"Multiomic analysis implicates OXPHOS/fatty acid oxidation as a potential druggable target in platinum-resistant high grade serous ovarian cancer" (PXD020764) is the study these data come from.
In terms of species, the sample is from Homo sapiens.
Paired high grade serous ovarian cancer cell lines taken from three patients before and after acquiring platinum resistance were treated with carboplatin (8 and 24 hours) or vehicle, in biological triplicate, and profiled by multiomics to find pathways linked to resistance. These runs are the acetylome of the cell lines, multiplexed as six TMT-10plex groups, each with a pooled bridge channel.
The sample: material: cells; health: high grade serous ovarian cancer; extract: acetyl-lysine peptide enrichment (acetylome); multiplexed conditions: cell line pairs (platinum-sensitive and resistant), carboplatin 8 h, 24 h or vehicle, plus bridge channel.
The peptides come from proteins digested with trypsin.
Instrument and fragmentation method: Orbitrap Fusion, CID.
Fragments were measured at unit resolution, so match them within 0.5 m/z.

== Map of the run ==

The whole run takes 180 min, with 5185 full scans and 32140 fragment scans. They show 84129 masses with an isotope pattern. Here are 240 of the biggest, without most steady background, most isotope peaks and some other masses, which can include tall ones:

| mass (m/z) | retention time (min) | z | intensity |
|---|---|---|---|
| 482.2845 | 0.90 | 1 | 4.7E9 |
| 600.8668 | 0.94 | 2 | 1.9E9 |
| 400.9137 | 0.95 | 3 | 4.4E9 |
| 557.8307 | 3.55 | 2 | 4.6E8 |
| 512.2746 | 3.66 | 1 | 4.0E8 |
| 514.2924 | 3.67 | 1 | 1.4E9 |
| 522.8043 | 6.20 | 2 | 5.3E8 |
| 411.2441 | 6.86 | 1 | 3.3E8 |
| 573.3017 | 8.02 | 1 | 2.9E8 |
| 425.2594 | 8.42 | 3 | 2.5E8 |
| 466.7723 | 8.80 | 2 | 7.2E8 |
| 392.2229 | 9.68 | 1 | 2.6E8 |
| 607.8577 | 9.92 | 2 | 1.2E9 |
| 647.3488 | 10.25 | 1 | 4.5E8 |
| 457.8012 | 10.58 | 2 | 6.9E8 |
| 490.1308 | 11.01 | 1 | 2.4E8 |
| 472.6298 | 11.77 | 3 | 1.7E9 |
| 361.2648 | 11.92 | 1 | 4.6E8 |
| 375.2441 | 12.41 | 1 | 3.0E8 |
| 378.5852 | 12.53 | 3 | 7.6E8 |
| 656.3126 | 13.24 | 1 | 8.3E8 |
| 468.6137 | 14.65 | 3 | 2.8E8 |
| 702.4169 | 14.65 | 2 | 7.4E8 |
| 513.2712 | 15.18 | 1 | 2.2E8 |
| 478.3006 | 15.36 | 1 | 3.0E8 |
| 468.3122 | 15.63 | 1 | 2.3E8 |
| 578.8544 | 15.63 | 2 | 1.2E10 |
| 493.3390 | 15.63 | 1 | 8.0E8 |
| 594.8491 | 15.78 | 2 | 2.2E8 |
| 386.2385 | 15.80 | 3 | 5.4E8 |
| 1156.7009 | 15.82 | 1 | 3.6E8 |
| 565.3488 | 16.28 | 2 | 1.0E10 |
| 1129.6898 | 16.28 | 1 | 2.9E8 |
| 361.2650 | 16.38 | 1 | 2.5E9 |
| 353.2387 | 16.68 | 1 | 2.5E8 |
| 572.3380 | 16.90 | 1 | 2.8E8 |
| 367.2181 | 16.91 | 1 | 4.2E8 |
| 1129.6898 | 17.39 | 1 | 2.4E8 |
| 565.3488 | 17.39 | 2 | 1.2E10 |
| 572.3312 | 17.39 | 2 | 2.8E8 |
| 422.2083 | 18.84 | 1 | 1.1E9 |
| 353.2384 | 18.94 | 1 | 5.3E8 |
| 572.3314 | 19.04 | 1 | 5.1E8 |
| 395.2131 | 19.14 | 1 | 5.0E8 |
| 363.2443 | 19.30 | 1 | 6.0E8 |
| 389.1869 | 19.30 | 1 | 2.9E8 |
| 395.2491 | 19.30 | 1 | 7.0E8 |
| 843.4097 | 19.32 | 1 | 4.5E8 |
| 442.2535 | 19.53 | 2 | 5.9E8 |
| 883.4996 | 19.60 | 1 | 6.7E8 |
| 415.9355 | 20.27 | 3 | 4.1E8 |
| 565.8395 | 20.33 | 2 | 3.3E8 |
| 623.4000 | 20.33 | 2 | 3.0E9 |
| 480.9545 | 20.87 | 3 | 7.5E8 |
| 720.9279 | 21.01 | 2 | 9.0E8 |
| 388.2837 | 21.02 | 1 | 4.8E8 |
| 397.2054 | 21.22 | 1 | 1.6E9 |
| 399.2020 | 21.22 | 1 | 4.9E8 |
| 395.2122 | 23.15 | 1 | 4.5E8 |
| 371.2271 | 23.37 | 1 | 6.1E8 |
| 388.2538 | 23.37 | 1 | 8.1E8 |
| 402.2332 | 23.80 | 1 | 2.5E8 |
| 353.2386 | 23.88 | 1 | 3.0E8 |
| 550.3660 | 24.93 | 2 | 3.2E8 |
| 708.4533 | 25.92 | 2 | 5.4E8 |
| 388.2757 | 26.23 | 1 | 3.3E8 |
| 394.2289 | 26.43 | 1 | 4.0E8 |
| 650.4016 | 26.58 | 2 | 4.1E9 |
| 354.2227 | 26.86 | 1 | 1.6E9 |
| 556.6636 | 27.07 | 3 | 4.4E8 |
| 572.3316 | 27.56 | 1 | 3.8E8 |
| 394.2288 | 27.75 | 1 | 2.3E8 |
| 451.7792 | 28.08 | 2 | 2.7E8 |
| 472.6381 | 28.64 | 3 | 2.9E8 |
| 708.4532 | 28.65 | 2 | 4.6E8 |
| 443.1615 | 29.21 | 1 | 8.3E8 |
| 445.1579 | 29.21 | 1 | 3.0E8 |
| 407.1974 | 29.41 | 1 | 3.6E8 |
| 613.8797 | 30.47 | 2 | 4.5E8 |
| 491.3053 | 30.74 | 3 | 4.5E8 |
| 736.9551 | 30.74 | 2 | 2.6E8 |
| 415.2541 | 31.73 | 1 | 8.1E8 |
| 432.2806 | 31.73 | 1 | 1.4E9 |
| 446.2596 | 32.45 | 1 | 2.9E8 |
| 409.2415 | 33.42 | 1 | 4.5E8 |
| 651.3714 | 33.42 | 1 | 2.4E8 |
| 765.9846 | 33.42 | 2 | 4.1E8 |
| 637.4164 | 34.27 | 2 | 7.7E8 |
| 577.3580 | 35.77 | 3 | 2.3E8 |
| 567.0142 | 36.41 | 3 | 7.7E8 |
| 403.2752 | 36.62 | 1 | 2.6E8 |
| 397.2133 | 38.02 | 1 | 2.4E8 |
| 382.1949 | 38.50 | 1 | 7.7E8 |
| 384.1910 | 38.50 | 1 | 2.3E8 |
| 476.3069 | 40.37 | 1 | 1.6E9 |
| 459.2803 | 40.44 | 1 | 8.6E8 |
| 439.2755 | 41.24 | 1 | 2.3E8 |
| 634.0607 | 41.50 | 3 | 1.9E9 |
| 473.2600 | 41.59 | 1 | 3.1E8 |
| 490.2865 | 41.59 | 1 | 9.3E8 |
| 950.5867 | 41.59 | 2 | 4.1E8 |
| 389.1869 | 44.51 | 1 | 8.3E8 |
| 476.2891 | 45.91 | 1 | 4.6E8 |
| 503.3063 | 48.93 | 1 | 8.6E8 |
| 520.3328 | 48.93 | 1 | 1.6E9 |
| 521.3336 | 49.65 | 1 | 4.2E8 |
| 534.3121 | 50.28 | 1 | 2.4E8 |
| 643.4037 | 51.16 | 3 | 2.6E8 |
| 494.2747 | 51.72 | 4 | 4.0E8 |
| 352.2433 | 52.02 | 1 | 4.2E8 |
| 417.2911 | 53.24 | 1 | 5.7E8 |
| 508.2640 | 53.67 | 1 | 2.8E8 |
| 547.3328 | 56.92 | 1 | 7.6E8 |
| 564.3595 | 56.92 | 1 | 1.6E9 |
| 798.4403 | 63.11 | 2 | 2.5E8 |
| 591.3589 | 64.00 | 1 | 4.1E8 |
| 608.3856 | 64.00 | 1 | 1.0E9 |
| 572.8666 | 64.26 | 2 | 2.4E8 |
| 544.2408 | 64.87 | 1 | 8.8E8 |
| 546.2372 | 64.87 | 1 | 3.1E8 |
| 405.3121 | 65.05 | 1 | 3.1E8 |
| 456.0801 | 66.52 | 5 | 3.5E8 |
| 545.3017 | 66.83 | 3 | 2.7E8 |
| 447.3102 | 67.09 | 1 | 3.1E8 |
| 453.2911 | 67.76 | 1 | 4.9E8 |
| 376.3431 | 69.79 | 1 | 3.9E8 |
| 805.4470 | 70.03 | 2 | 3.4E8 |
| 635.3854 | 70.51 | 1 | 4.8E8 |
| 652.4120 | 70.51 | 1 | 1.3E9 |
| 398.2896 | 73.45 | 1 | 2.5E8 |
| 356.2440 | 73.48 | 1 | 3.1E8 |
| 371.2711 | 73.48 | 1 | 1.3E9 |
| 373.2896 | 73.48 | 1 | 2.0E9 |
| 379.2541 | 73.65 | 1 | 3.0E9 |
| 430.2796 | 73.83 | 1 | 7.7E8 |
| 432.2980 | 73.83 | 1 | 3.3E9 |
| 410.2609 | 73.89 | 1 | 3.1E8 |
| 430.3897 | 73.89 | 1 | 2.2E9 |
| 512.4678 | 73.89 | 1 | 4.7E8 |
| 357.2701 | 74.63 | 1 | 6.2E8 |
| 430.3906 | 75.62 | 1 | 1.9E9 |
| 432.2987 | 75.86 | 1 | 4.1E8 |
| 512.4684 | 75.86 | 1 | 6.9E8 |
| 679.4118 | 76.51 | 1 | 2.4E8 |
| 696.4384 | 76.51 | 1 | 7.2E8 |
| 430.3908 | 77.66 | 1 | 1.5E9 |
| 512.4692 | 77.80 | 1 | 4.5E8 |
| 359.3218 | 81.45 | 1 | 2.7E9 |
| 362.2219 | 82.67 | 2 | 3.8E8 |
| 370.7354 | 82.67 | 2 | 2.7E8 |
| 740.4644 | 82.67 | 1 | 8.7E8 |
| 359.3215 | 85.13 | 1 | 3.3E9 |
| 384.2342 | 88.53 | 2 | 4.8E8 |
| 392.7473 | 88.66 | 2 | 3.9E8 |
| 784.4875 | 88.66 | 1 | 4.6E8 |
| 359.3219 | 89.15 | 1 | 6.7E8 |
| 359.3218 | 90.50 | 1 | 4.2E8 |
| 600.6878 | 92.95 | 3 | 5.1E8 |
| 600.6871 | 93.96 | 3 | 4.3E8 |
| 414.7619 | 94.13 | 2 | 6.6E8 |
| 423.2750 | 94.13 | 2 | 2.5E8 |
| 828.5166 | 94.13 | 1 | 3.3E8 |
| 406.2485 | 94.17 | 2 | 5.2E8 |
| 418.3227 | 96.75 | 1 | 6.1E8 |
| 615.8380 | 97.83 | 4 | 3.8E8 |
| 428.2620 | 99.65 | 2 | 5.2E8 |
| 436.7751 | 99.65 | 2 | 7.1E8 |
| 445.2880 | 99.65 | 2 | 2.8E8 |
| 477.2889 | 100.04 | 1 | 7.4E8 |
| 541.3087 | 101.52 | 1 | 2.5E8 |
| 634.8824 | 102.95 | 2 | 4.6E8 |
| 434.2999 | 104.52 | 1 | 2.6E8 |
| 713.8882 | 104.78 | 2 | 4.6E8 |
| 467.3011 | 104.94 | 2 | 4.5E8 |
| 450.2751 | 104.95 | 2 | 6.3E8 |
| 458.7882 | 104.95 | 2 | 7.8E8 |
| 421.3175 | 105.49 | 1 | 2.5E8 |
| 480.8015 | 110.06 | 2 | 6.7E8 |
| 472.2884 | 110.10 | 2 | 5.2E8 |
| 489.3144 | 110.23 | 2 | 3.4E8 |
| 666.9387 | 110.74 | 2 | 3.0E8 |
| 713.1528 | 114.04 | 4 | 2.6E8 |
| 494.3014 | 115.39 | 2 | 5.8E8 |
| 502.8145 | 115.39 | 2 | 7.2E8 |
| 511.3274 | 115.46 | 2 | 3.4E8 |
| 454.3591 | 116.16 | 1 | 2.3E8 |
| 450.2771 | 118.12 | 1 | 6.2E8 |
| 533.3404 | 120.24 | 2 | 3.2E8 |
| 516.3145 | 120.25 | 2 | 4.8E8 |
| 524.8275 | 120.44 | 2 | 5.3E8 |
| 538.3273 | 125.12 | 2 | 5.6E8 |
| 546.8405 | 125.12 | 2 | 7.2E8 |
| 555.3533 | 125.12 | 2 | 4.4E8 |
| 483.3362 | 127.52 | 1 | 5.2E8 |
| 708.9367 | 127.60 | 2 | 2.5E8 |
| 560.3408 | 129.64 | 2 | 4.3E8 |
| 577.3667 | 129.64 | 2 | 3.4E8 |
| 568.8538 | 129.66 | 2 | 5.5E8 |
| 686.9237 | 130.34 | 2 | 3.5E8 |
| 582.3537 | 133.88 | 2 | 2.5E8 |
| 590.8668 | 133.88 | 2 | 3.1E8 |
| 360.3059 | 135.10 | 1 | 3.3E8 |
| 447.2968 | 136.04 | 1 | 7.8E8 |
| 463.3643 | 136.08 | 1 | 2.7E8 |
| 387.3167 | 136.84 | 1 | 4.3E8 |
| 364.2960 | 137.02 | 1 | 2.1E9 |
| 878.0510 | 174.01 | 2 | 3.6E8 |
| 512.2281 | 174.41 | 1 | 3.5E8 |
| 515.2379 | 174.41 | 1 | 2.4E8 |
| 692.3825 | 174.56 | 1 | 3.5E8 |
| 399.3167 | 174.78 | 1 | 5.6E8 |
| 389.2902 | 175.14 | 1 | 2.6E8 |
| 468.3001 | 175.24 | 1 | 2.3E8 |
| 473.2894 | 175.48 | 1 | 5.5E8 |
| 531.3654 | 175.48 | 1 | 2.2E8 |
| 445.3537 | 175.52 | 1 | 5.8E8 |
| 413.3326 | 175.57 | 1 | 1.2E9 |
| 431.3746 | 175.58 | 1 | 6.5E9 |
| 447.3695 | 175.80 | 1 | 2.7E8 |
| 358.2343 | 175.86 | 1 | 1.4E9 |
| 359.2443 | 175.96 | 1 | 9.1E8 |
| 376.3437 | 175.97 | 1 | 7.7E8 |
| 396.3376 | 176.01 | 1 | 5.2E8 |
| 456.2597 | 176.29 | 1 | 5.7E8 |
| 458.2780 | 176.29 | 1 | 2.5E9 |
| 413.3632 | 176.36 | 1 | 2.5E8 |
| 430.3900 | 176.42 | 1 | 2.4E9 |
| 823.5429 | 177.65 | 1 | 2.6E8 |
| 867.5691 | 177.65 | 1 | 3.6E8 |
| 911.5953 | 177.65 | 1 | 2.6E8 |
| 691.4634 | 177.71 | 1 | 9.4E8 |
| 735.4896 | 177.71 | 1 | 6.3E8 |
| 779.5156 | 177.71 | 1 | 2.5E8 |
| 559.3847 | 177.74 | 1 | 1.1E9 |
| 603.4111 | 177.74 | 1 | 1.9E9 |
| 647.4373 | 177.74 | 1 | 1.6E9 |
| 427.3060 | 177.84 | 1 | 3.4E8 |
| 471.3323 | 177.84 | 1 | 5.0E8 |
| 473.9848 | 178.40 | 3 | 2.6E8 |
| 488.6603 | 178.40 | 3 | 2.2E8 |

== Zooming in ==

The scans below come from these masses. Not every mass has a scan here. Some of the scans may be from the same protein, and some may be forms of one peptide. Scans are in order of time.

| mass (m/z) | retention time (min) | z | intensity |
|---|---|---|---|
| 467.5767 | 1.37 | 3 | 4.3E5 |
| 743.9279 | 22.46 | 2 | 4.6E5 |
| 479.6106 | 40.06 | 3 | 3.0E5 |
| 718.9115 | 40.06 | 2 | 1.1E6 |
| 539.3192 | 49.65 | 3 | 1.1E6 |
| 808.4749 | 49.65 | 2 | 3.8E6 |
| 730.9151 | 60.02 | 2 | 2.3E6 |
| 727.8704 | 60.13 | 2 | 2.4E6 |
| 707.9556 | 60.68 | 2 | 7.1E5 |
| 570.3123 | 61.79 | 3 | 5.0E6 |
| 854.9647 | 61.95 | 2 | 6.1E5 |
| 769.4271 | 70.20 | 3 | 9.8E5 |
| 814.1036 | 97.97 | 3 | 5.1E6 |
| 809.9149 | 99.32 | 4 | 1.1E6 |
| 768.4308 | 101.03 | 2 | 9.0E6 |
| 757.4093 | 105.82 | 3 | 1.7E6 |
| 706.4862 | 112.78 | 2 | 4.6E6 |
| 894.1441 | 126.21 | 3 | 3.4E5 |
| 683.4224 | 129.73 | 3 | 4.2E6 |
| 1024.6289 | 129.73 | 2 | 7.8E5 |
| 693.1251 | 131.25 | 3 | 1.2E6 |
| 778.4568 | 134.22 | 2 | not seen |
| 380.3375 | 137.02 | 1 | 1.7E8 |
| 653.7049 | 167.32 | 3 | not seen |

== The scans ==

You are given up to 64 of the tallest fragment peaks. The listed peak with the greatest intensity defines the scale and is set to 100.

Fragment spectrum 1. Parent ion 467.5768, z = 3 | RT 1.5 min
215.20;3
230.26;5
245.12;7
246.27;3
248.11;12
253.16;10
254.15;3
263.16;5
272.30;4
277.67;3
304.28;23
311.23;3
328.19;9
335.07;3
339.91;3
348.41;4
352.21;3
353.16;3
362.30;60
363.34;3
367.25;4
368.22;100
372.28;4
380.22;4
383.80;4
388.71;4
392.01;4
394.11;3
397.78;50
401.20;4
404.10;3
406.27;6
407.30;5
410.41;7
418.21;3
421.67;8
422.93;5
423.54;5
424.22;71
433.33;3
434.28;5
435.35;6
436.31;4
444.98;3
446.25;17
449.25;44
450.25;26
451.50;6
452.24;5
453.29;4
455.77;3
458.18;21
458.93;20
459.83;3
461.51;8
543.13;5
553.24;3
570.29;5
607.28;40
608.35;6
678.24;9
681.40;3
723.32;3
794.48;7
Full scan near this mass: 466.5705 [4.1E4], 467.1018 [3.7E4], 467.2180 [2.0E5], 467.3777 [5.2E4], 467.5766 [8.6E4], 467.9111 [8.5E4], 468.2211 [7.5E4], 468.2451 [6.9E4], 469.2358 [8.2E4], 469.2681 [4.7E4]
Proposed peptide: (tmt)-HGEK(ac)APM(ox)TSR, secure
From: Nuclear autoantigen Sp-100 (SP100, P23497)
Fragment matches: y5 2+ 304.28; b4 2+ 362.30; b1 367.25; b5 2+ 397.78; b2 424.22; b6 2+ 446.25; b3 553.24; y5 607.28; y5 13C 608.35; y6 678.24; b4 723.32; b5 794.48

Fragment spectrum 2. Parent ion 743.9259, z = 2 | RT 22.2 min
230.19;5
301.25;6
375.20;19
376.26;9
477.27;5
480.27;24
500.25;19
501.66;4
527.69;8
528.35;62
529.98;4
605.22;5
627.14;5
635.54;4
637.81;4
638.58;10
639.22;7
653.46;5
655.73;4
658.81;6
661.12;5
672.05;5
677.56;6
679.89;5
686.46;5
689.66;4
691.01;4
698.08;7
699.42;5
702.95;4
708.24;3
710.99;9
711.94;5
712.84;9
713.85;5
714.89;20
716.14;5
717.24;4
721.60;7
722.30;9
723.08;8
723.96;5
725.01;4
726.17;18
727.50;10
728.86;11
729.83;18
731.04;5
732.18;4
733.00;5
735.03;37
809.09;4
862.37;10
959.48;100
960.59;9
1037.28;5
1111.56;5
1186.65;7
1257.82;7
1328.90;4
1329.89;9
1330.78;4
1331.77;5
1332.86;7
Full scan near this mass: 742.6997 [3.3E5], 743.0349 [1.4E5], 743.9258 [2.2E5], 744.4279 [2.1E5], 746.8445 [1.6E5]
Proposed peptide: (tmt)-AGK(ac)PPC(cam)GATK(tmt), secure
From: Replication termination factor 2 (RTF2, Q9BY42)
Fragment matches: b1 301.25; y1 376.26; y2 477.27; y7 2+ 480.27; a3 500.25; b3 528.35; y4 605.22; b5 722.30; parent-H2O 2+ 735.03; y6 862.37; y7 959.48; y7 13C 960.59; y9 1186.65

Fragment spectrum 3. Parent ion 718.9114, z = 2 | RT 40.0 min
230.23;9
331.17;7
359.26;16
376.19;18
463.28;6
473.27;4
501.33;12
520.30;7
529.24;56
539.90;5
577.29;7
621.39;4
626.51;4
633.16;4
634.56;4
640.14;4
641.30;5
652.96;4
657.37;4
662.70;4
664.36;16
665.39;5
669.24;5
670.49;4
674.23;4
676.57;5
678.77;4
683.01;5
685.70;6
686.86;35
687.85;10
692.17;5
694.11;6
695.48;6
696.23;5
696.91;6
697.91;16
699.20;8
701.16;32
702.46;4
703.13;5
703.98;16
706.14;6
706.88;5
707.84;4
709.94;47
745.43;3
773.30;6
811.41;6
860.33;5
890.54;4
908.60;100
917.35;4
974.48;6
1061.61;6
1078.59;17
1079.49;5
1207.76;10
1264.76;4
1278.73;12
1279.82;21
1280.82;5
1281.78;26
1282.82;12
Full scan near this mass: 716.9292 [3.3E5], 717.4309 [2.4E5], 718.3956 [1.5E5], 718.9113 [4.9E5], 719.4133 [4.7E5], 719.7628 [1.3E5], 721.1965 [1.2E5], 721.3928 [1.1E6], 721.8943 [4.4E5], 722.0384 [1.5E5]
Proposed peptide: (tmt)-EK(ac)PFSNSK(tmt), secure
From: Nuclear autoantigen Sp-100 (SP100, P23497)
Fragment matches: a1 331.17; b1 or y1-NH3 359.26; y1 376.19; y2 463.28; a2 501.33; b2 529.24; y7 2+ 539.90; y3 577.29; y4 664.36; y4 13C 665.39; parent-H2O 2+ 709.94; a4 745.43; b4 773.30; y5 811.41; b5 860.33; y6-H2O 890.54; y6 908.60; b6 974.48; y7 1078.59; y7 13C 1079.49

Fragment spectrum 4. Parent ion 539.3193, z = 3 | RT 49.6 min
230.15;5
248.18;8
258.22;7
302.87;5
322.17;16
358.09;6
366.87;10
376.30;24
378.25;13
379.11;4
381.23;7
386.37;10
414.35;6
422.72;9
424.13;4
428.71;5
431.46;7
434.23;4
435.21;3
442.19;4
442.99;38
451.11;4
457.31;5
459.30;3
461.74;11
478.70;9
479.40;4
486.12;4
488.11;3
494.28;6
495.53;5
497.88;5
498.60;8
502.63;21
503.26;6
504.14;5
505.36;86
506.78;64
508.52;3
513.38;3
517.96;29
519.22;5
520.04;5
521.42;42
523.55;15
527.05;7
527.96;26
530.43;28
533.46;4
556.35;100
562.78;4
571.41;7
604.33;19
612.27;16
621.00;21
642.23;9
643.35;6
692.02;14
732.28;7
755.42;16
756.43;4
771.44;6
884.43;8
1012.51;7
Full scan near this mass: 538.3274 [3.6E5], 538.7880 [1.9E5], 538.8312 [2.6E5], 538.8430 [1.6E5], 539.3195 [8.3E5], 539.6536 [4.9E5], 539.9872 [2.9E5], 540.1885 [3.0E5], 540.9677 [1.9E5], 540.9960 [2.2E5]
Proposed peptide: (tmt)-QNK(ac)LEQVEK(tmt), secure
From: ATP synthase peripheral stalk subunit OSCP, mitochondrial (ATP5PO, P48047)
Fragment matches: b3 2+ 322.17; y4 2+ 366.87; y1 376.30; b4 2+ 378.25; y5-NH3 2+ or y5-H2O 2+ 422.72; y5 2+ 431.46; b5 2+ 442.99; y2 505.36; b6 2+ 506.78; b7 2+ 556.35; y3 604.33; b8-NH3 2+ or b8-H2O 2+ 612.27; b8 2+ or y8-H2O 2+ 621.00; b3 642.23; y4 732.28; b4 755.42; b4 13C 756.43; b5 884.43; b6 1012.51

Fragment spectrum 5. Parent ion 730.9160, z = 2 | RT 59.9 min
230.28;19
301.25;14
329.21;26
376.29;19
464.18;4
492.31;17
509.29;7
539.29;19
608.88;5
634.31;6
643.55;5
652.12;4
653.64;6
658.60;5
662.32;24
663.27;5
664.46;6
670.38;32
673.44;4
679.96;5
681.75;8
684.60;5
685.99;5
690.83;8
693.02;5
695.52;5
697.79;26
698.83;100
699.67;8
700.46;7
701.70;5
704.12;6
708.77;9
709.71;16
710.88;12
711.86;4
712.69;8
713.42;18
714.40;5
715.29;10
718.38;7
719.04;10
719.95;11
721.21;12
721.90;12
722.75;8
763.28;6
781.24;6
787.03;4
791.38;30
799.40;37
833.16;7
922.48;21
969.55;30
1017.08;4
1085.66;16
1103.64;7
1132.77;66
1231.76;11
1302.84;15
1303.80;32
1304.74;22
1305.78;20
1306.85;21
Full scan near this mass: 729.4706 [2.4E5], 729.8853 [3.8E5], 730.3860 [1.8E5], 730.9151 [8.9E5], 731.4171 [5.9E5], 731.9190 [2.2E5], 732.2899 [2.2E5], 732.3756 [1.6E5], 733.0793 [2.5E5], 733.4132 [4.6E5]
Proposed peptide: (tmt)-VYK(ac)EMYK(tmt), secure
From: Annexin A2 (ANXA2, P07355) (or a close relative)
Fragment matches: a1 301.25; b1 329.21; y1 376.29; a2 464.18; b2 492.31; y2 539.29; a3 634.31; b3 662.32; b3 13C 663.27; y3 670.38; parent-H2O 2+ 721.90; b4 791.38; y4 799.40; b5 922.48; y5 969.55; b6 1085.66; y6 1132.77

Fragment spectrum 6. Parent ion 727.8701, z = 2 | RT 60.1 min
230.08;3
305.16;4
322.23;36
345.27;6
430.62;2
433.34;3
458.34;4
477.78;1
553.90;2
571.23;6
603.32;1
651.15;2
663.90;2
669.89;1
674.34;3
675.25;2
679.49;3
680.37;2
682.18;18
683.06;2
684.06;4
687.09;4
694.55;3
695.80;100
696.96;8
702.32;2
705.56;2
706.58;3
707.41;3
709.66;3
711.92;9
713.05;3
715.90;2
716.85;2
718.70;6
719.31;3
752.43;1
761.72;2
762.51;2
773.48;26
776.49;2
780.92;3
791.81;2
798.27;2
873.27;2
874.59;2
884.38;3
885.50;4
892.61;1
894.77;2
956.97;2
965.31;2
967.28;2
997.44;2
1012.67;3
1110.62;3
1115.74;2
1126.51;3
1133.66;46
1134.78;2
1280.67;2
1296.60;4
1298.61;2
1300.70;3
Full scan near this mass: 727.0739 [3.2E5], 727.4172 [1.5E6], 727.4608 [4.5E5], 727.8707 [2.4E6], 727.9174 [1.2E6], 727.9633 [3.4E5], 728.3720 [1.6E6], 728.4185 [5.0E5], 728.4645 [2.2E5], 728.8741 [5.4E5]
Proposed peptide: (tmt)-DIISDTSGDFR, secure
From: Annexin A2 (ANXA2, P07355) (or a close relative)
Fragment matches: y2-NH3 305.16; y2 322.23; b1 345.27; b2 458.34; y6 682.18; y6 13C 683.06; b5 773.48; y8 884.38; y10 1110.62; b9 1133.66; b9 13C 1134.78; b10 1280.67

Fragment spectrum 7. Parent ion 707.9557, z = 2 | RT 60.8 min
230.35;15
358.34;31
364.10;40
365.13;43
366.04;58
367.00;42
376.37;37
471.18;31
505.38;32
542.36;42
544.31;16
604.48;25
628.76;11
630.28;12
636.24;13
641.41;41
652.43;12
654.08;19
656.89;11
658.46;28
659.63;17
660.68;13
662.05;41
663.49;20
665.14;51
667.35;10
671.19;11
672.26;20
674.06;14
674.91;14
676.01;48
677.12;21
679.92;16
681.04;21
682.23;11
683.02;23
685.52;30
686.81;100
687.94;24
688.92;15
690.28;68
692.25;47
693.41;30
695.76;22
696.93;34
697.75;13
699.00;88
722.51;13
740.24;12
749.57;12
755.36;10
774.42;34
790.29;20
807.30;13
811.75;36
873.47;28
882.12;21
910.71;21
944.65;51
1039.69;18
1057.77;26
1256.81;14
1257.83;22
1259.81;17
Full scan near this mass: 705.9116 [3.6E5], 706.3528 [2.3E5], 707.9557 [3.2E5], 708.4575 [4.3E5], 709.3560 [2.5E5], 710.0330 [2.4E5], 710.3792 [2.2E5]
Proposed peptide: (tmt)-QIAVK(ac)VEK(tmt), secure
From: Outer kinetochore KNL1 complex subunit KNL1 (KNL1, Q8NG31)
Fragment matches: b1 358.34; y1 376.37; b2 471.18; y2 505.38; b3 542.36; y3 604.48; b4 641.41; parent-H2O 2+ 699.00; y4 774.42; b5 811.75; y5 873.47; b6 910.71; y6 944.65; b7 1039.69; y7 1057.77

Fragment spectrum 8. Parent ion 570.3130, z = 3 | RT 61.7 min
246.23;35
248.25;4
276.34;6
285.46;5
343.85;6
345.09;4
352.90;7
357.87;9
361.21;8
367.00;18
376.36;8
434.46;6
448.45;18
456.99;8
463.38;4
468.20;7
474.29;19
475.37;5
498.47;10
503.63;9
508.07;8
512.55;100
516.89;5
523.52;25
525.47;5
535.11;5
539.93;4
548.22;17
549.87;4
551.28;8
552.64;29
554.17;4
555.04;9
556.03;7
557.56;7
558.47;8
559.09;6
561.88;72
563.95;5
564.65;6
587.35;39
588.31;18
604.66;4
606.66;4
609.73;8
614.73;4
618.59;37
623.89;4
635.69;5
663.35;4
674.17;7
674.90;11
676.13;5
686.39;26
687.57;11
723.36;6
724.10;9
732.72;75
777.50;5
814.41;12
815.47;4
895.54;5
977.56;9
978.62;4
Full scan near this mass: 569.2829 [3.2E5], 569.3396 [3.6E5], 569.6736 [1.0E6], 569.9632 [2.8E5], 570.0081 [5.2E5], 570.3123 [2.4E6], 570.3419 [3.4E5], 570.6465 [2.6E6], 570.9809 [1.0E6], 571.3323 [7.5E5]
Proposed peptide: (tmt)-THTYYQVLIDAR, secure
From: Polymerase delta-interacting protein 2 (POLDIP2, Q9Y2S7)
Fragment matches: y2 246.23; y6 2+ 343.85; y3 361.21; b4 2+ 367.00; b5 2+ 448.45; b2 468.20; y4 474.29; y4 13C 475.37; b6 2+ 512.55; b7 2+ 561.88; y5 587.35; y5 13C 588.31; b8 2+ 618.59; b9 2+ 674.90; y6 686.39; y6 13C 687.57; b10 2+ 732.72; y7 814.41; y7 13C 815.47; b5 895.54; y8 977.56; y8 13C 978.62

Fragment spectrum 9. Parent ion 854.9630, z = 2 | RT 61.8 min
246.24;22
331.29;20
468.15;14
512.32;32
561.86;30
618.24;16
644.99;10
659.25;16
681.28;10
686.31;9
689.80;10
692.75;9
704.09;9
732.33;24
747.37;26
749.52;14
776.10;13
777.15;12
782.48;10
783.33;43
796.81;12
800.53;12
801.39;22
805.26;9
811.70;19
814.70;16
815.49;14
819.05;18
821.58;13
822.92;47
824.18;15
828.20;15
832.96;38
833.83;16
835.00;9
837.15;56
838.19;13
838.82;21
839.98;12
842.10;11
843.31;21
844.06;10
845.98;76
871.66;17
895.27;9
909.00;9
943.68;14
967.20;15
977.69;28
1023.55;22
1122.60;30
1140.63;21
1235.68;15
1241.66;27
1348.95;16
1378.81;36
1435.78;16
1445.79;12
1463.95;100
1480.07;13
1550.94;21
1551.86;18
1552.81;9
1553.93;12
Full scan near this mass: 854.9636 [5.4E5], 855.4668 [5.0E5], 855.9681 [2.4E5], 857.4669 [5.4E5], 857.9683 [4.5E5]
The same neutral mass as scan 8, in a different charge state and at about the same time. Shared peaks include scan 8's b6 2+, y2 and y8.
Proposed peptide: (tmt)-THTYYQVLIDAR, secure
From: Polymerase delta-interacting protein 2 (POLDIP2, Q9Y2S7)
Fragment matches: y2 246.24; b1 331.29; b6 2+ 512.32; b7 2+ or y9-H2O 2+ 561.86; parent-H2O 2+ 845.98; y8 977.69; b6 1023.55; b7 1122.60; y9 1140.63; b8 1235.68; y10 1241.66; b9 1348.95; y11 1378.81; a10 1435.78; b10-H2O 1445.79; b10 1463.95

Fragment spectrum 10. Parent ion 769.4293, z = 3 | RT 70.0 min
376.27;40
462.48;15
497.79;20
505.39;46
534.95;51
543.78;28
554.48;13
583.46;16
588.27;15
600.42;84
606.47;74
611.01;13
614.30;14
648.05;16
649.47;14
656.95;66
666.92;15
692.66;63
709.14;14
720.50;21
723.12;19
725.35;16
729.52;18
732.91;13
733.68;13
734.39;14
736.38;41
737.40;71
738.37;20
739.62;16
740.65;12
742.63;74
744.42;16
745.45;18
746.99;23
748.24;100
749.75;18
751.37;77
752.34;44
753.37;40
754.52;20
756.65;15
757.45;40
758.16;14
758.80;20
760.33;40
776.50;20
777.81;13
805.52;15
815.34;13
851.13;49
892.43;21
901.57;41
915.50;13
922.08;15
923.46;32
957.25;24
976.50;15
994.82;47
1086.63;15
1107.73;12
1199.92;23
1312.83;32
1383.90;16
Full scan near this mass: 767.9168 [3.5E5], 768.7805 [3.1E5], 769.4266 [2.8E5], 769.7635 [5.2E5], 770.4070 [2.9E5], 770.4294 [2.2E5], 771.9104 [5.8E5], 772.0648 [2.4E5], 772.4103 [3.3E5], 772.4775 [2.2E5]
Proposed peptide: (tmt)-FYMMQGIVIAMTTITK(tmt), favoured
From: Minichromosome maintenance domain-containing protein 2 (MCMDC2, Q4G0Z9), if the peptide is right
Fragment matches: y1 376.27; y6 2+ 462.48; y8 2+ 554.48; b8 2+ 600.42; b9-H2O 2+ 648.05; b9 2+ 656.95; b10 2+ 692.66; b11 2+ 758.16; b14 2+ 915.50; y6 923.46; y7 994.82; y8 1107.73; b8 1199.92; b9 1312.83; b10 1383.90

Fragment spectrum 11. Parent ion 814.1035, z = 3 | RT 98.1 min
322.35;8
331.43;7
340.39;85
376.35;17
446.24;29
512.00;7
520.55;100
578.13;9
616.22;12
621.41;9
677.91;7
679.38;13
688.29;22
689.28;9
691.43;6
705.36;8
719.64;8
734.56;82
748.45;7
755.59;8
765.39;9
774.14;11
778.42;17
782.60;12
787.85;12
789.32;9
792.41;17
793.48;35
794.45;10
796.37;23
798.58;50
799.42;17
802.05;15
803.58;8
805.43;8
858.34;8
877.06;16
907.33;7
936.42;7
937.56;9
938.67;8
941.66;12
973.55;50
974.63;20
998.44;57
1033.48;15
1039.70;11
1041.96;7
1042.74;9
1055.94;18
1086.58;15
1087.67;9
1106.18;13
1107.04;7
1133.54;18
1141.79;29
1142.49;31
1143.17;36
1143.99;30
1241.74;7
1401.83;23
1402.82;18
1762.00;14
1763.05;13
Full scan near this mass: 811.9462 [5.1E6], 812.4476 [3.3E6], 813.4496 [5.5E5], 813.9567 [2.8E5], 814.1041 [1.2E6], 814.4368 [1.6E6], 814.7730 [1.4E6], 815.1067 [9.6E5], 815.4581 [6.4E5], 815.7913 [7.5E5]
Proposed peptide: (tmt)-TDLEK(ac)DIISDTSGDFRK(tmt), secure
From: Annexin A2 (ANXA2, P07355) (or a close relative)
Fragment matches: y3 2+ 340.39; y1 376.35; b2 446.24; y7 2+ 520.55; y8 2+ 578.13; y9 2+ 621.41; y10 2+ 677.91; y3 679.38; b4 688.29; b4 13C 689.28; y11 2+ 734.56; y12 2+ 792.41; y13 2+ 877.06; y14 2+ 941.66; b6 973.55; b6 13C 974.63; y15 2+ 998.44; b16 2+ 1033.48; y7 1039.70; y16 2+ 1055.94; b7 1086.58; b7 13C 1087.67; y9 1241.74; b10 1401.83; b10 13C 1402.82; b14 1762.00; b14 13C 1763.05

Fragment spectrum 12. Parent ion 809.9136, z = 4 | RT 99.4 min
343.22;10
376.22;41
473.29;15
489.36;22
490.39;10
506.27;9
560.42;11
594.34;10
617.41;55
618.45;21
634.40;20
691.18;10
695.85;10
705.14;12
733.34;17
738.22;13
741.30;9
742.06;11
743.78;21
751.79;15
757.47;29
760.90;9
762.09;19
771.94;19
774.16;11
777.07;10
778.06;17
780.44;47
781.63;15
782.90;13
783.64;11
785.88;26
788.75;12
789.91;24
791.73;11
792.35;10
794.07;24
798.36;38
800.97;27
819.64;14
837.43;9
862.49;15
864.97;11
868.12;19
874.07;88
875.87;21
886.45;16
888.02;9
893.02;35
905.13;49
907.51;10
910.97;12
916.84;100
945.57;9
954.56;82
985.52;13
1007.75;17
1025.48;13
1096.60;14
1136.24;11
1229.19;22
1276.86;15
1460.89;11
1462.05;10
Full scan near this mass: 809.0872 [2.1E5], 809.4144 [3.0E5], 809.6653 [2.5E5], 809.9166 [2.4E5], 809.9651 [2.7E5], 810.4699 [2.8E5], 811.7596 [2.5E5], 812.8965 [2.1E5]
Proposed peptide: (tmt)-N(deam)NHHLFTTTINLNSM(ox)NDGWYGALK(tmt), uncertain; or (tmt)-NN(deam)HHLFTTTINLNSM(ox)NDGWYGALK(tmt), outside chance; or (tmt)-NNHHLFTTTINLN(deam)SM(ox)NDGWYGALK(tmt), outside chance; or (tmt)-NNHHLFTTTIN(deam)LNSM(ox)NDGWYGALK(tmt), outside chance
From: Tight junction protein 1 (TJP1, Q07157)
Fragment matches under the best match: y1 376.22; y2 489.36; y3 560.42; y4 617.41; y4 13C 618.45; b4 733.34; y5 780.44; y5 13C 781.63; y12 2+ 800.97; b20 3+ 874.07; b13 2+ 875.87; b21 3+ 893.02; b22 3+ 916.84; b23 3+ 954.56; b18 2+ 1136.24; b19 2+ 1229.19

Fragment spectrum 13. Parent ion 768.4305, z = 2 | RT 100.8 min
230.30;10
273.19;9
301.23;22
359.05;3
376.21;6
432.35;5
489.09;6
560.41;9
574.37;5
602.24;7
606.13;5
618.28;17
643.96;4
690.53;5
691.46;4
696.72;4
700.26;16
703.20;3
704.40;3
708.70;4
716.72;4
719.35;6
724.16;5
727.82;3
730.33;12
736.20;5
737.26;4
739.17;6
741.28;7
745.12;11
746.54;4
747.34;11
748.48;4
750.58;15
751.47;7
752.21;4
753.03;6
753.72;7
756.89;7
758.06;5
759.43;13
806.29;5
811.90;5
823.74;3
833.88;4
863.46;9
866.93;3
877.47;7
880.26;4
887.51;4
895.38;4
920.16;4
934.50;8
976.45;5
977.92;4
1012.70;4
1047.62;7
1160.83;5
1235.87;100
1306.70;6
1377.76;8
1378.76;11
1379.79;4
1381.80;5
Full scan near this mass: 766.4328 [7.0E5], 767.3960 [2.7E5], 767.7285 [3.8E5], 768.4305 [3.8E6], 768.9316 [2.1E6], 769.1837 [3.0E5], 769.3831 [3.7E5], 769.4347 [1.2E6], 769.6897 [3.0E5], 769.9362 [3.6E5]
Proposed peptide: (tmt)-APGFGFGIAISGGR, secure
From: Tight junction protein 1 (TJP1, Q07157)
Fragment matches: a1 273.19; b1 301.23; y4 376.21; y6 560.41; a4 574.37; b4 602.24; y13 2+ 618.28; y8 730.33; parent-H2O 2+ 759.43; b6 806.29; b7 863.46; y9 877.47; y10 934.50; b8 976.45; b9 1047.62; y13 1235.87

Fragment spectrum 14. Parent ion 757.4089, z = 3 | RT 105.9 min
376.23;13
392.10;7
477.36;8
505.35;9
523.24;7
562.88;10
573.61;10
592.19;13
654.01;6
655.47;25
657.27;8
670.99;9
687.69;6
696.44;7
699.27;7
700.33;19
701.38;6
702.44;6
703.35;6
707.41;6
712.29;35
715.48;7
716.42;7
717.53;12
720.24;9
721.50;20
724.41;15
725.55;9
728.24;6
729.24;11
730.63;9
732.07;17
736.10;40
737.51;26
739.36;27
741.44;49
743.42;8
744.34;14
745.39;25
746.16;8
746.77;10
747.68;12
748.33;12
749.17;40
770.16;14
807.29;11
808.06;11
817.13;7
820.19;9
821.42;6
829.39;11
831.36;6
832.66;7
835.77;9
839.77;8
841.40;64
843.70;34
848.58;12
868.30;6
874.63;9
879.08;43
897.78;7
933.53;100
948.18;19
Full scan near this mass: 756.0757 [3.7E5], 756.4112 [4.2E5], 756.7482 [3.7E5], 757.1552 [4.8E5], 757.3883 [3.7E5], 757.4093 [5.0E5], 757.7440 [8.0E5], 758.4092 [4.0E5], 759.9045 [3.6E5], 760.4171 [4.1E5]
Proposed peptide: (tmt)-YGK(ac)SLYYYIQQDTK(tmt), secure
From: Annexin A2 (ANXA2, P07355) (or a close relative)
Fragment matches: y1 376.23; y2 477.36; y7 2+ 562.88; y3 or a3 592.19; b8 2+ 655.47; b4 707.41; b9 2+ 712.29; y4 720.24; b11 2+ 839.77; y5 848.58; b13 2+ 948.18

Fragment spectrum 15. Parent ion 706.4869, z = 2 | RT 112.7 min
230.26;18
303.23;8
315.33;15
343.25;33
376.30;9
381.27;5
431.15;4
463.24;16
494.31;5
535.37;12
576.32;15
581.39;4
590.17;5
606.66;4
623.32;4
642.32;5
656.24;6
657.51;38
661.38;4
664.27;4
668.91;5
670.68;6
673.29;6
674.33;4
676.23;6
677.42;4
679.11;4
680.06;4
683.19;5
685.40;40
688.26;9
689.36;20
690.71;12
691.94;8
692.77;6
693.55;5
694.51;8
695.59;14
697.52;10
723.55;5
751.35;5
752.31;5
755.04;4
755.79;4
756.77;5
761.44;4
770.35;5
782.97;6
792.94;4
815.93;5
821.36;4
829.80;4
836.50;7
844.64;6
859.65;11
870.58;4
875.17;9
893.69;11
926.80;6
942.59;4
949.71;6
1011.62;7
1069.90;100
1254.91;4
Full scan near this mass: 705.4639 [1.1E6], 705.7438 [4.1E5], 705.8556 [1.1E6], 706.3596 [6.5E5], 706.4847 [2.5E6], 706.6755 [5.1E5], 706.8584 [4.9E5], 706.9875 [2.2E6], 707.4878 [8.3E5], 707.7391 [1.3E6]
Proposed peptide: (tmt)-IPIK(ac)LISK(tmt), secure
From: E3 ubiquitin-protein ligase Hakai (CBLL1, Q75N03)
Fragment matches: a1 315.33; b1 343.25; y1 376.30; y2 463.24; b3-H2O or y7 2+ 535.37; y3 576.32; y4 689.36; a4 695.59; parent-H2O 2+ 697.52; b4 723.55; b5 836.50; y5 859.65; b6 949.71; y7 1069.90

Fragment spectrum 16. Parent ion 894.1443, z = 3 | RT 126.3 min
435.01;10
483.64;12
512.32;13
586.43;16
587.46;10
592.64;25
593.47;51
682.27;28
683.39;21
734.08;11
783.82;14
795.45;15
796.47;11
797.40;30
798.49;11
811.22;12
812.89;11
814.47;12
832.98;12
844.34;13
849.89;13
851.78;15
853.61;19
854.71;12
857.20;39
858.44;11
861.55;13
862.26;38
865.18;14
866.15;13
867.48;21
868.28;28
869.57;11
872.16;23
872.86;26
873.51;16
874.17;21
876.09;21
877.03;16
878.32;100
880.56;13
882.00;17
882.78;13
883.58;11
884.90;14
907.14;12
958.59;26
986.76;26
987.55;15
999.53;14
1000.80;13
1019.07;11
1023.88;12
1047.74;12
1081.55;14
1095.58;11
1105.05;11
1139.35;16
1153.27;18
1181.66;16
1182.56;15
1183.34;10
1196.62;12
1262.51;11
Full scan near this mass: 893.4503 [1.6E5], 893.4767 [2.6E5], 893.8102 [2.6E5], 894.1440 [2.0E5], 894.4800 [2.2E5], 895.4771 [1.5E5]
Proposed peptide: (tmt)-QDLPNAMNAAEITDK(ac)LGLHSLR as its M+2 isotope, secure
From: ADP-ribosylation factor 1 (ARF1, P84077) (or a close relative)
Fragment matches: y4 512.32; b3 586.43; y6 682.27; y7 795.45; b5 797.40; b5 13C 798.49; b14 2+ 857.20; b7 999.53; y10 1181.66; y10 13C 1182.56

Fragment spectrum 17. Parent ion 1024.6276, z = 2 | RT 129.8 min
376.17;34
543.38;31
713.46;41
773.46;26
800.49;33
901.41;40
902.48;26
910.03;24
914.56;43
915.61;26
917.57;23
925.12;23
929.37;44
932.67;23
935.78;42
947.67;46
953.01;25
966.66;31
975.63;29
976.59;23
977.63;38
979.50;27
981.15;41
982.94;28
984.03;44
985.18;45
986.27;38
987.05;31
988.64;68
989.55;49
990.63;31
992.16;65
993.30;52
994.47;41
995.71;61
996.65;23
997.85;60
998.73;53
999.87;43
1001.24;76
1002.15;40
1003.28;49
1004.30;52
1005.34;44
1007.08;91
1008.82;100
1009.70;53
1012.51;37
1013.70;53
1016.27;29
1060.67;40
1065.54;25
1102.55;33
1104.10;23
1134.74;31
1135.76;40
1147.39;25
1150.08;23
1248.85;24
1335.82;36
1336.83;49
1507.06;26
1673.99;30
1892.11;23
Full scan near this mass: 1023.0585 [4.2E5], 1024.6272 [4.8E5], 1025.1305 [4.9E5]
Proposed peptide: (tmt)-TVLK(ac)SFLSQGQVLK(tmt), secure
From: ATP synthase peripheral stalk subunit OSCP, mitochondrial (ATP5PO, P48047)
Fragment matches: y1 376.17; b3 543.38; b4 713.46; y5 773.46; b5 800.49; y6 901.41; y6 13C 902.48; b6 947.67; y7 988.64; y7 13C 989.55; b7 1060.67; y9 1248.85; y10 1335.82

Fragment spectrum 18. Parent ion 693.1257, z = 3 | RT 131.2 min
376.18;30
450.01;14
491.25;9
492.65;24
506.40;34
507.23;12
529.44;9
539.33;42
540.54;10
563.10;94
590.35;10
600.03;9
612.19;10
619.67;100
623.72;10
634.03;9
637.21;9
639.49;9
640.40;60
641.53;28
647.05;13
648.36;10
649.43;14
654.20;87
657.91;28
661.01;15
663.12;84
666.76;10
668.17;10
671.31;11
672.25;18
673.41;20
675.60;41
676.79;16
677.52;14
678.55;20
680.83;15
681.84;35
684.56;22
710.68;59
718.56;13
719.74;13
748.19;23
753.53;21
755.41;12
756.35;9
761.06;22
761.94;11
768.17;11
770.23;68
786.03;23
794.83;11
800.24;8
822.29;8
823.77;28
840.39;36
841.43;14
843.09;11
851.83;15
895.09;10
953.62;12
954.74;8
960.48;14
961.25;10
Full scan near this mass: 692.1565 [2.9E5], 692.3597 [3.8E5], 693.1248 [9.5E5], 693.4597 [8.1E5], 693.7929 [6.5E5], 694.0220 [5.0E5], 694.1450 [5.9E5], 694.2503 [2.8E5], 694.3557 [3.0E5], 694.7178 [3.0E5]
Proposed peptide: (tmt)-K(tmt)IPTIILSITYK(tmt), secure
From: Ankyrin repeat and SAM domain-containing protein 1A (ANKS1A, Q92625)
Fragment matches: y1 376.18; b4 2+ 450.01; b5 2+ 506.40; y2 539.33; b6 2+ 563.10; y8 2+ 590.35; b7 2+ 619.67; y3 640.40; y3 13C 641.53; b8 2+ 663.12; b9-H2O 2+ 710.68; y4 753.53; b10 2+ 770.23; y5 840.39; y5 13C 841.43; b11 2+ 851.83; y6 953.62; y6 13C 954.74

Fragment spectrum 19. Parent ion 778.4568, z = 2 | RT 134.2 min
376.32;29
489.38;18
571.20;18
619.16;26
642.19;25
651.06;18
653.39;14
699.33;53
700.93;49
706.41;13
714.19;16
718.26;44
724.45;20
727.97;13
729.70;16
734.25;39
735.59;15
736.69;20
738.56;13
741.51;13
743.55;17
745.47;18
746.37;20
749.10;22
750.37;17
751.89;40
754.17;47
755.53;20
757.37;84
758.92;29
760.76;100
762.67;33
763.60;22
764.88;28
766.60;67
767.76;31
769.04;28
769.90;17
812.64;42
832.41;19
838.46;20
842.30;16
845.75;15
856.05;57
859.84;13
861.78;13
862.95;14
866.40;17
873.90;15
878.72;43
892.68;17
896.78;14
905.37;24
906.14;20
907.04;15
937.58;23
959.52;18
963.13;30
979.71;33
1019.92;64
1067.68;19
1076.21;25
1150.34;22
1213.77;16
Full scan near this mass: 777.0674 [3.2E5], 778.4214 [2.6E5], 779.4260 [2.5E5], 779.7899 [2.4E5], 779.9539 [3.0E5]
Proposed peptide: (tmt)-IFSFNVWGK(tmt), probable
From: B-cell receptor-associated protein 29 (BCAP29, Q9UHQ4)
Fragment matches: y1 376.32; y3 619.16; b4-H2O 706.41; y4 718.26; b4 724.45; y5 832.41; b5 838.46; b6 937.58; y6 979.71; y8 1213.77

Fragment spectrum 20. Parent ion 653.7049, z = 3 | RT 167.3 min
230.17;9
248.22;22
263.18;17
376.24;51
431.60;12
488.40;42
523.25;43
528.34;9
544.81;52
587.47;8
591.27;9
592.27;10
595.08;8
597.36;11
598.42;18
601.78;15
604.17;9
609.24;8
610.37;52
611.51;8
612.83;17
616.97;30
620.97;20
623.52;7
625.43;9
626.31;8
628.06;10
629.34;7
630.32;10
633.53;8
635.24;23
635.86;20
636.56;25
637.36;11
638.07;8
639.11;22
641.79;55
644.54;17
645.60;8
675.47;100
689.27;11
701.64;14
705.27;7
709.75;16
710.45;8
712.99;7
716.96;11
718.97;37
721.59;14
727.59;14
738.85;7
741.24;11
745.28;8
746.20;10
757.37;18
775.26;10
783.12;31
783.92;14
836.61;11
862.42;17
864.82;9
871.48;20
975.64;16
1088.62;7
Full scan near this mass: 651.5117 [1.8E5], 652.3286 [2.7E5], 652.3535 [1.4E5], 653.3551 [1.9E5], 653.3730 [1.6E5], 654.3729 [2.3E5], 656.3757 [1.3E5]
Proposed peptide: (tmt)-EGADFILLNFSFK(tmt), secure
From: Ubiquitin-conjugating enzyme E2 Q1 (UBE2Q1, Q7Z7E8)
Fragment matches: y1 376.24; b7 2+ 488.40; y2 523.25; b8 2+ 544.81; b9 2+ 601.78; y3 610.37; y3 13C 611.51; b10 2+ 675.47; b11 2+ 718.97; y4 757.37; b6 862.42; y5 871.48; b7 975.64; b8 1088.62

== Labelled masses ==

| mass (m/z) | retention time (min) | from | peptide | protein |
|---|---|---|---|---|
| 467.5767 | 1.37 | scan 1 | (tmt)-HGEK(ac)APM(ox)TSR | SP100 |
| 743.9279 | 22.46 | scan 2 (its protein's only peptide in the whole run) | (tmt)-AGK(ac)PPC(cam)GATK(tmt) | RTF2 (rests on one peptide) |
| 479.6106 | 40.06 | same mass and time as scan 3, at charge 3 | (tmt)-EK(ac)PFSNSK(tmt) | SP100 |
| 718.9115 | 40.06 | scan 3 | (tmt)-EK(ac)PFSNSK(tmt) | SP100 |
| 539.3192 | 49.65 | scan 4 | (tmt)-QNK(ac)LEQVEK(tmt) | ATP5PO |
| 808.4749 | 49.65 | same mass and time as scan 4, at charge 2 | (tmt)-QNK(ac)LEQVEK(tmt) | ATP5PO |
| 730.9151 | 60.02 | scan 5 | (tmt)-VYK(ac)EMYK(tmt) | ANXA2 (or a close relative) |
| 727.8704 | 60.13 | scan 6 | (tmt)-DIISDTSGDFR | ANXA2 (or a close relative) |
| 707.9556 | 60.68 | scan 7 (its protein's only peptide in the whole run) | (tmt)-QIAVK(ac)VEK(tmt) | KNL1 (rests on one peptide) |
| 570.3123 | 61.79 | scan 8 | (tmt)-THTYYQVLIDAR | POLDIP2 |
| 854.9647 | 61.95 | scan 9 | (tmt)-THTYYQVLIDAR | POLDIP2 |
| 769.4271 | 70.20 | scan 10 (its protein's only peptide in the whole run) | (tmt)-FYMMQGIVIAMTTITK(tmt) (uncertain) | MCMDC2, if the peptide is right (rests on one peptide) |
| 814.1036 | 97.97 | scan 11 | (tmt)-TDLEK(ac)DIISDTSGDFRK(tmt) | ANXA2 (or a close relative) |
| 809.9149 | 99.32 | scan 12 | (tmt)-N(deam)NHHLFTTTINLNSM(ox)NDGWYGALK(tmt) (site uncertain) | TJP1 |
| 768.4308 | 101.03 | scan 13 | (tmt)-APGFGFGIAISGGR | TJP1 |
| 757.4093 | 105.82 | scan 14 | (tmt)-YGK(ac)SLYYYIQQDTK(tmt) | ANXA2 (or a close relative) |
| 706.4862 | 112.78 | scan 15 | (tmt)-IPIK(ac)LISK(tmt) | CBLL1 |
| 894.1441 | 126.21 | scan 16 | (tmt)-QDLPNAMNAAEITDK(ac)LGLHSLR as its M+2 isotope | ARF1 (or a close relative) |
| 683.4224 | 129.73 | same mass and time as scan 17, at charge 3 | (tmt)-TVLK(ac)SFLSQGQVLK(tmt) | ATP5PO |
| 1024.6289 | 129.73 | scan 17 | (tmt)-TVLK(ac)SFLSQGQVLK(tmt) | ATP5PO |
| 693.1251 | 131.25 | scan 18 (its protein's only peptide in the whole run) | (tmt)-K(tmt)IPTIILSITYK(tmt) | ANKS1A (rests on one peptide) |
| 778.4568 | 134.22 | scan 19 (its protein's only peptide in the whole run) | (tmt)-IFSFNVWGK(tmt) | BCAP29 (rests on one peptide) |
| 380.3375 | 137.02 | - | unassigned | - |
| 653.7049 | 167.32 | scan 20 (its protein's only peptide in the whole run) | (tmt)-EGADFILLNFSFK(tmt) | UBE2Q1 (rests on one peptide) |

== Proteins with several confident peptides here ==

- Scans 1 and 3: 2 peptides of Nuclear autoantigen Sp-100 (SP100, P23497). These scans cover residues 299-306 and 427-436 of its 879 residues.
- Scans 4 and 17: 2 peptides of ATP synthase peripheral stalk subunit OSCP, mitochondrial (ATP5PO, P48047). These scans cover residues 52-60 and 159-172 of its 213 residues.
- Scans 5, 6, 11 and 14: 4 peptides of Annexin A2 (ANXA2, P07355). These scans cover residues 146-169 and 311-324 of its 339 residues. Each could also come from a close relative.
- Scans 12 and 13: 2 peptides of Tight junction protein 1 (TJP1, Q07157). These scans cover residues 29-42 and 764-787 of its 1748 residues.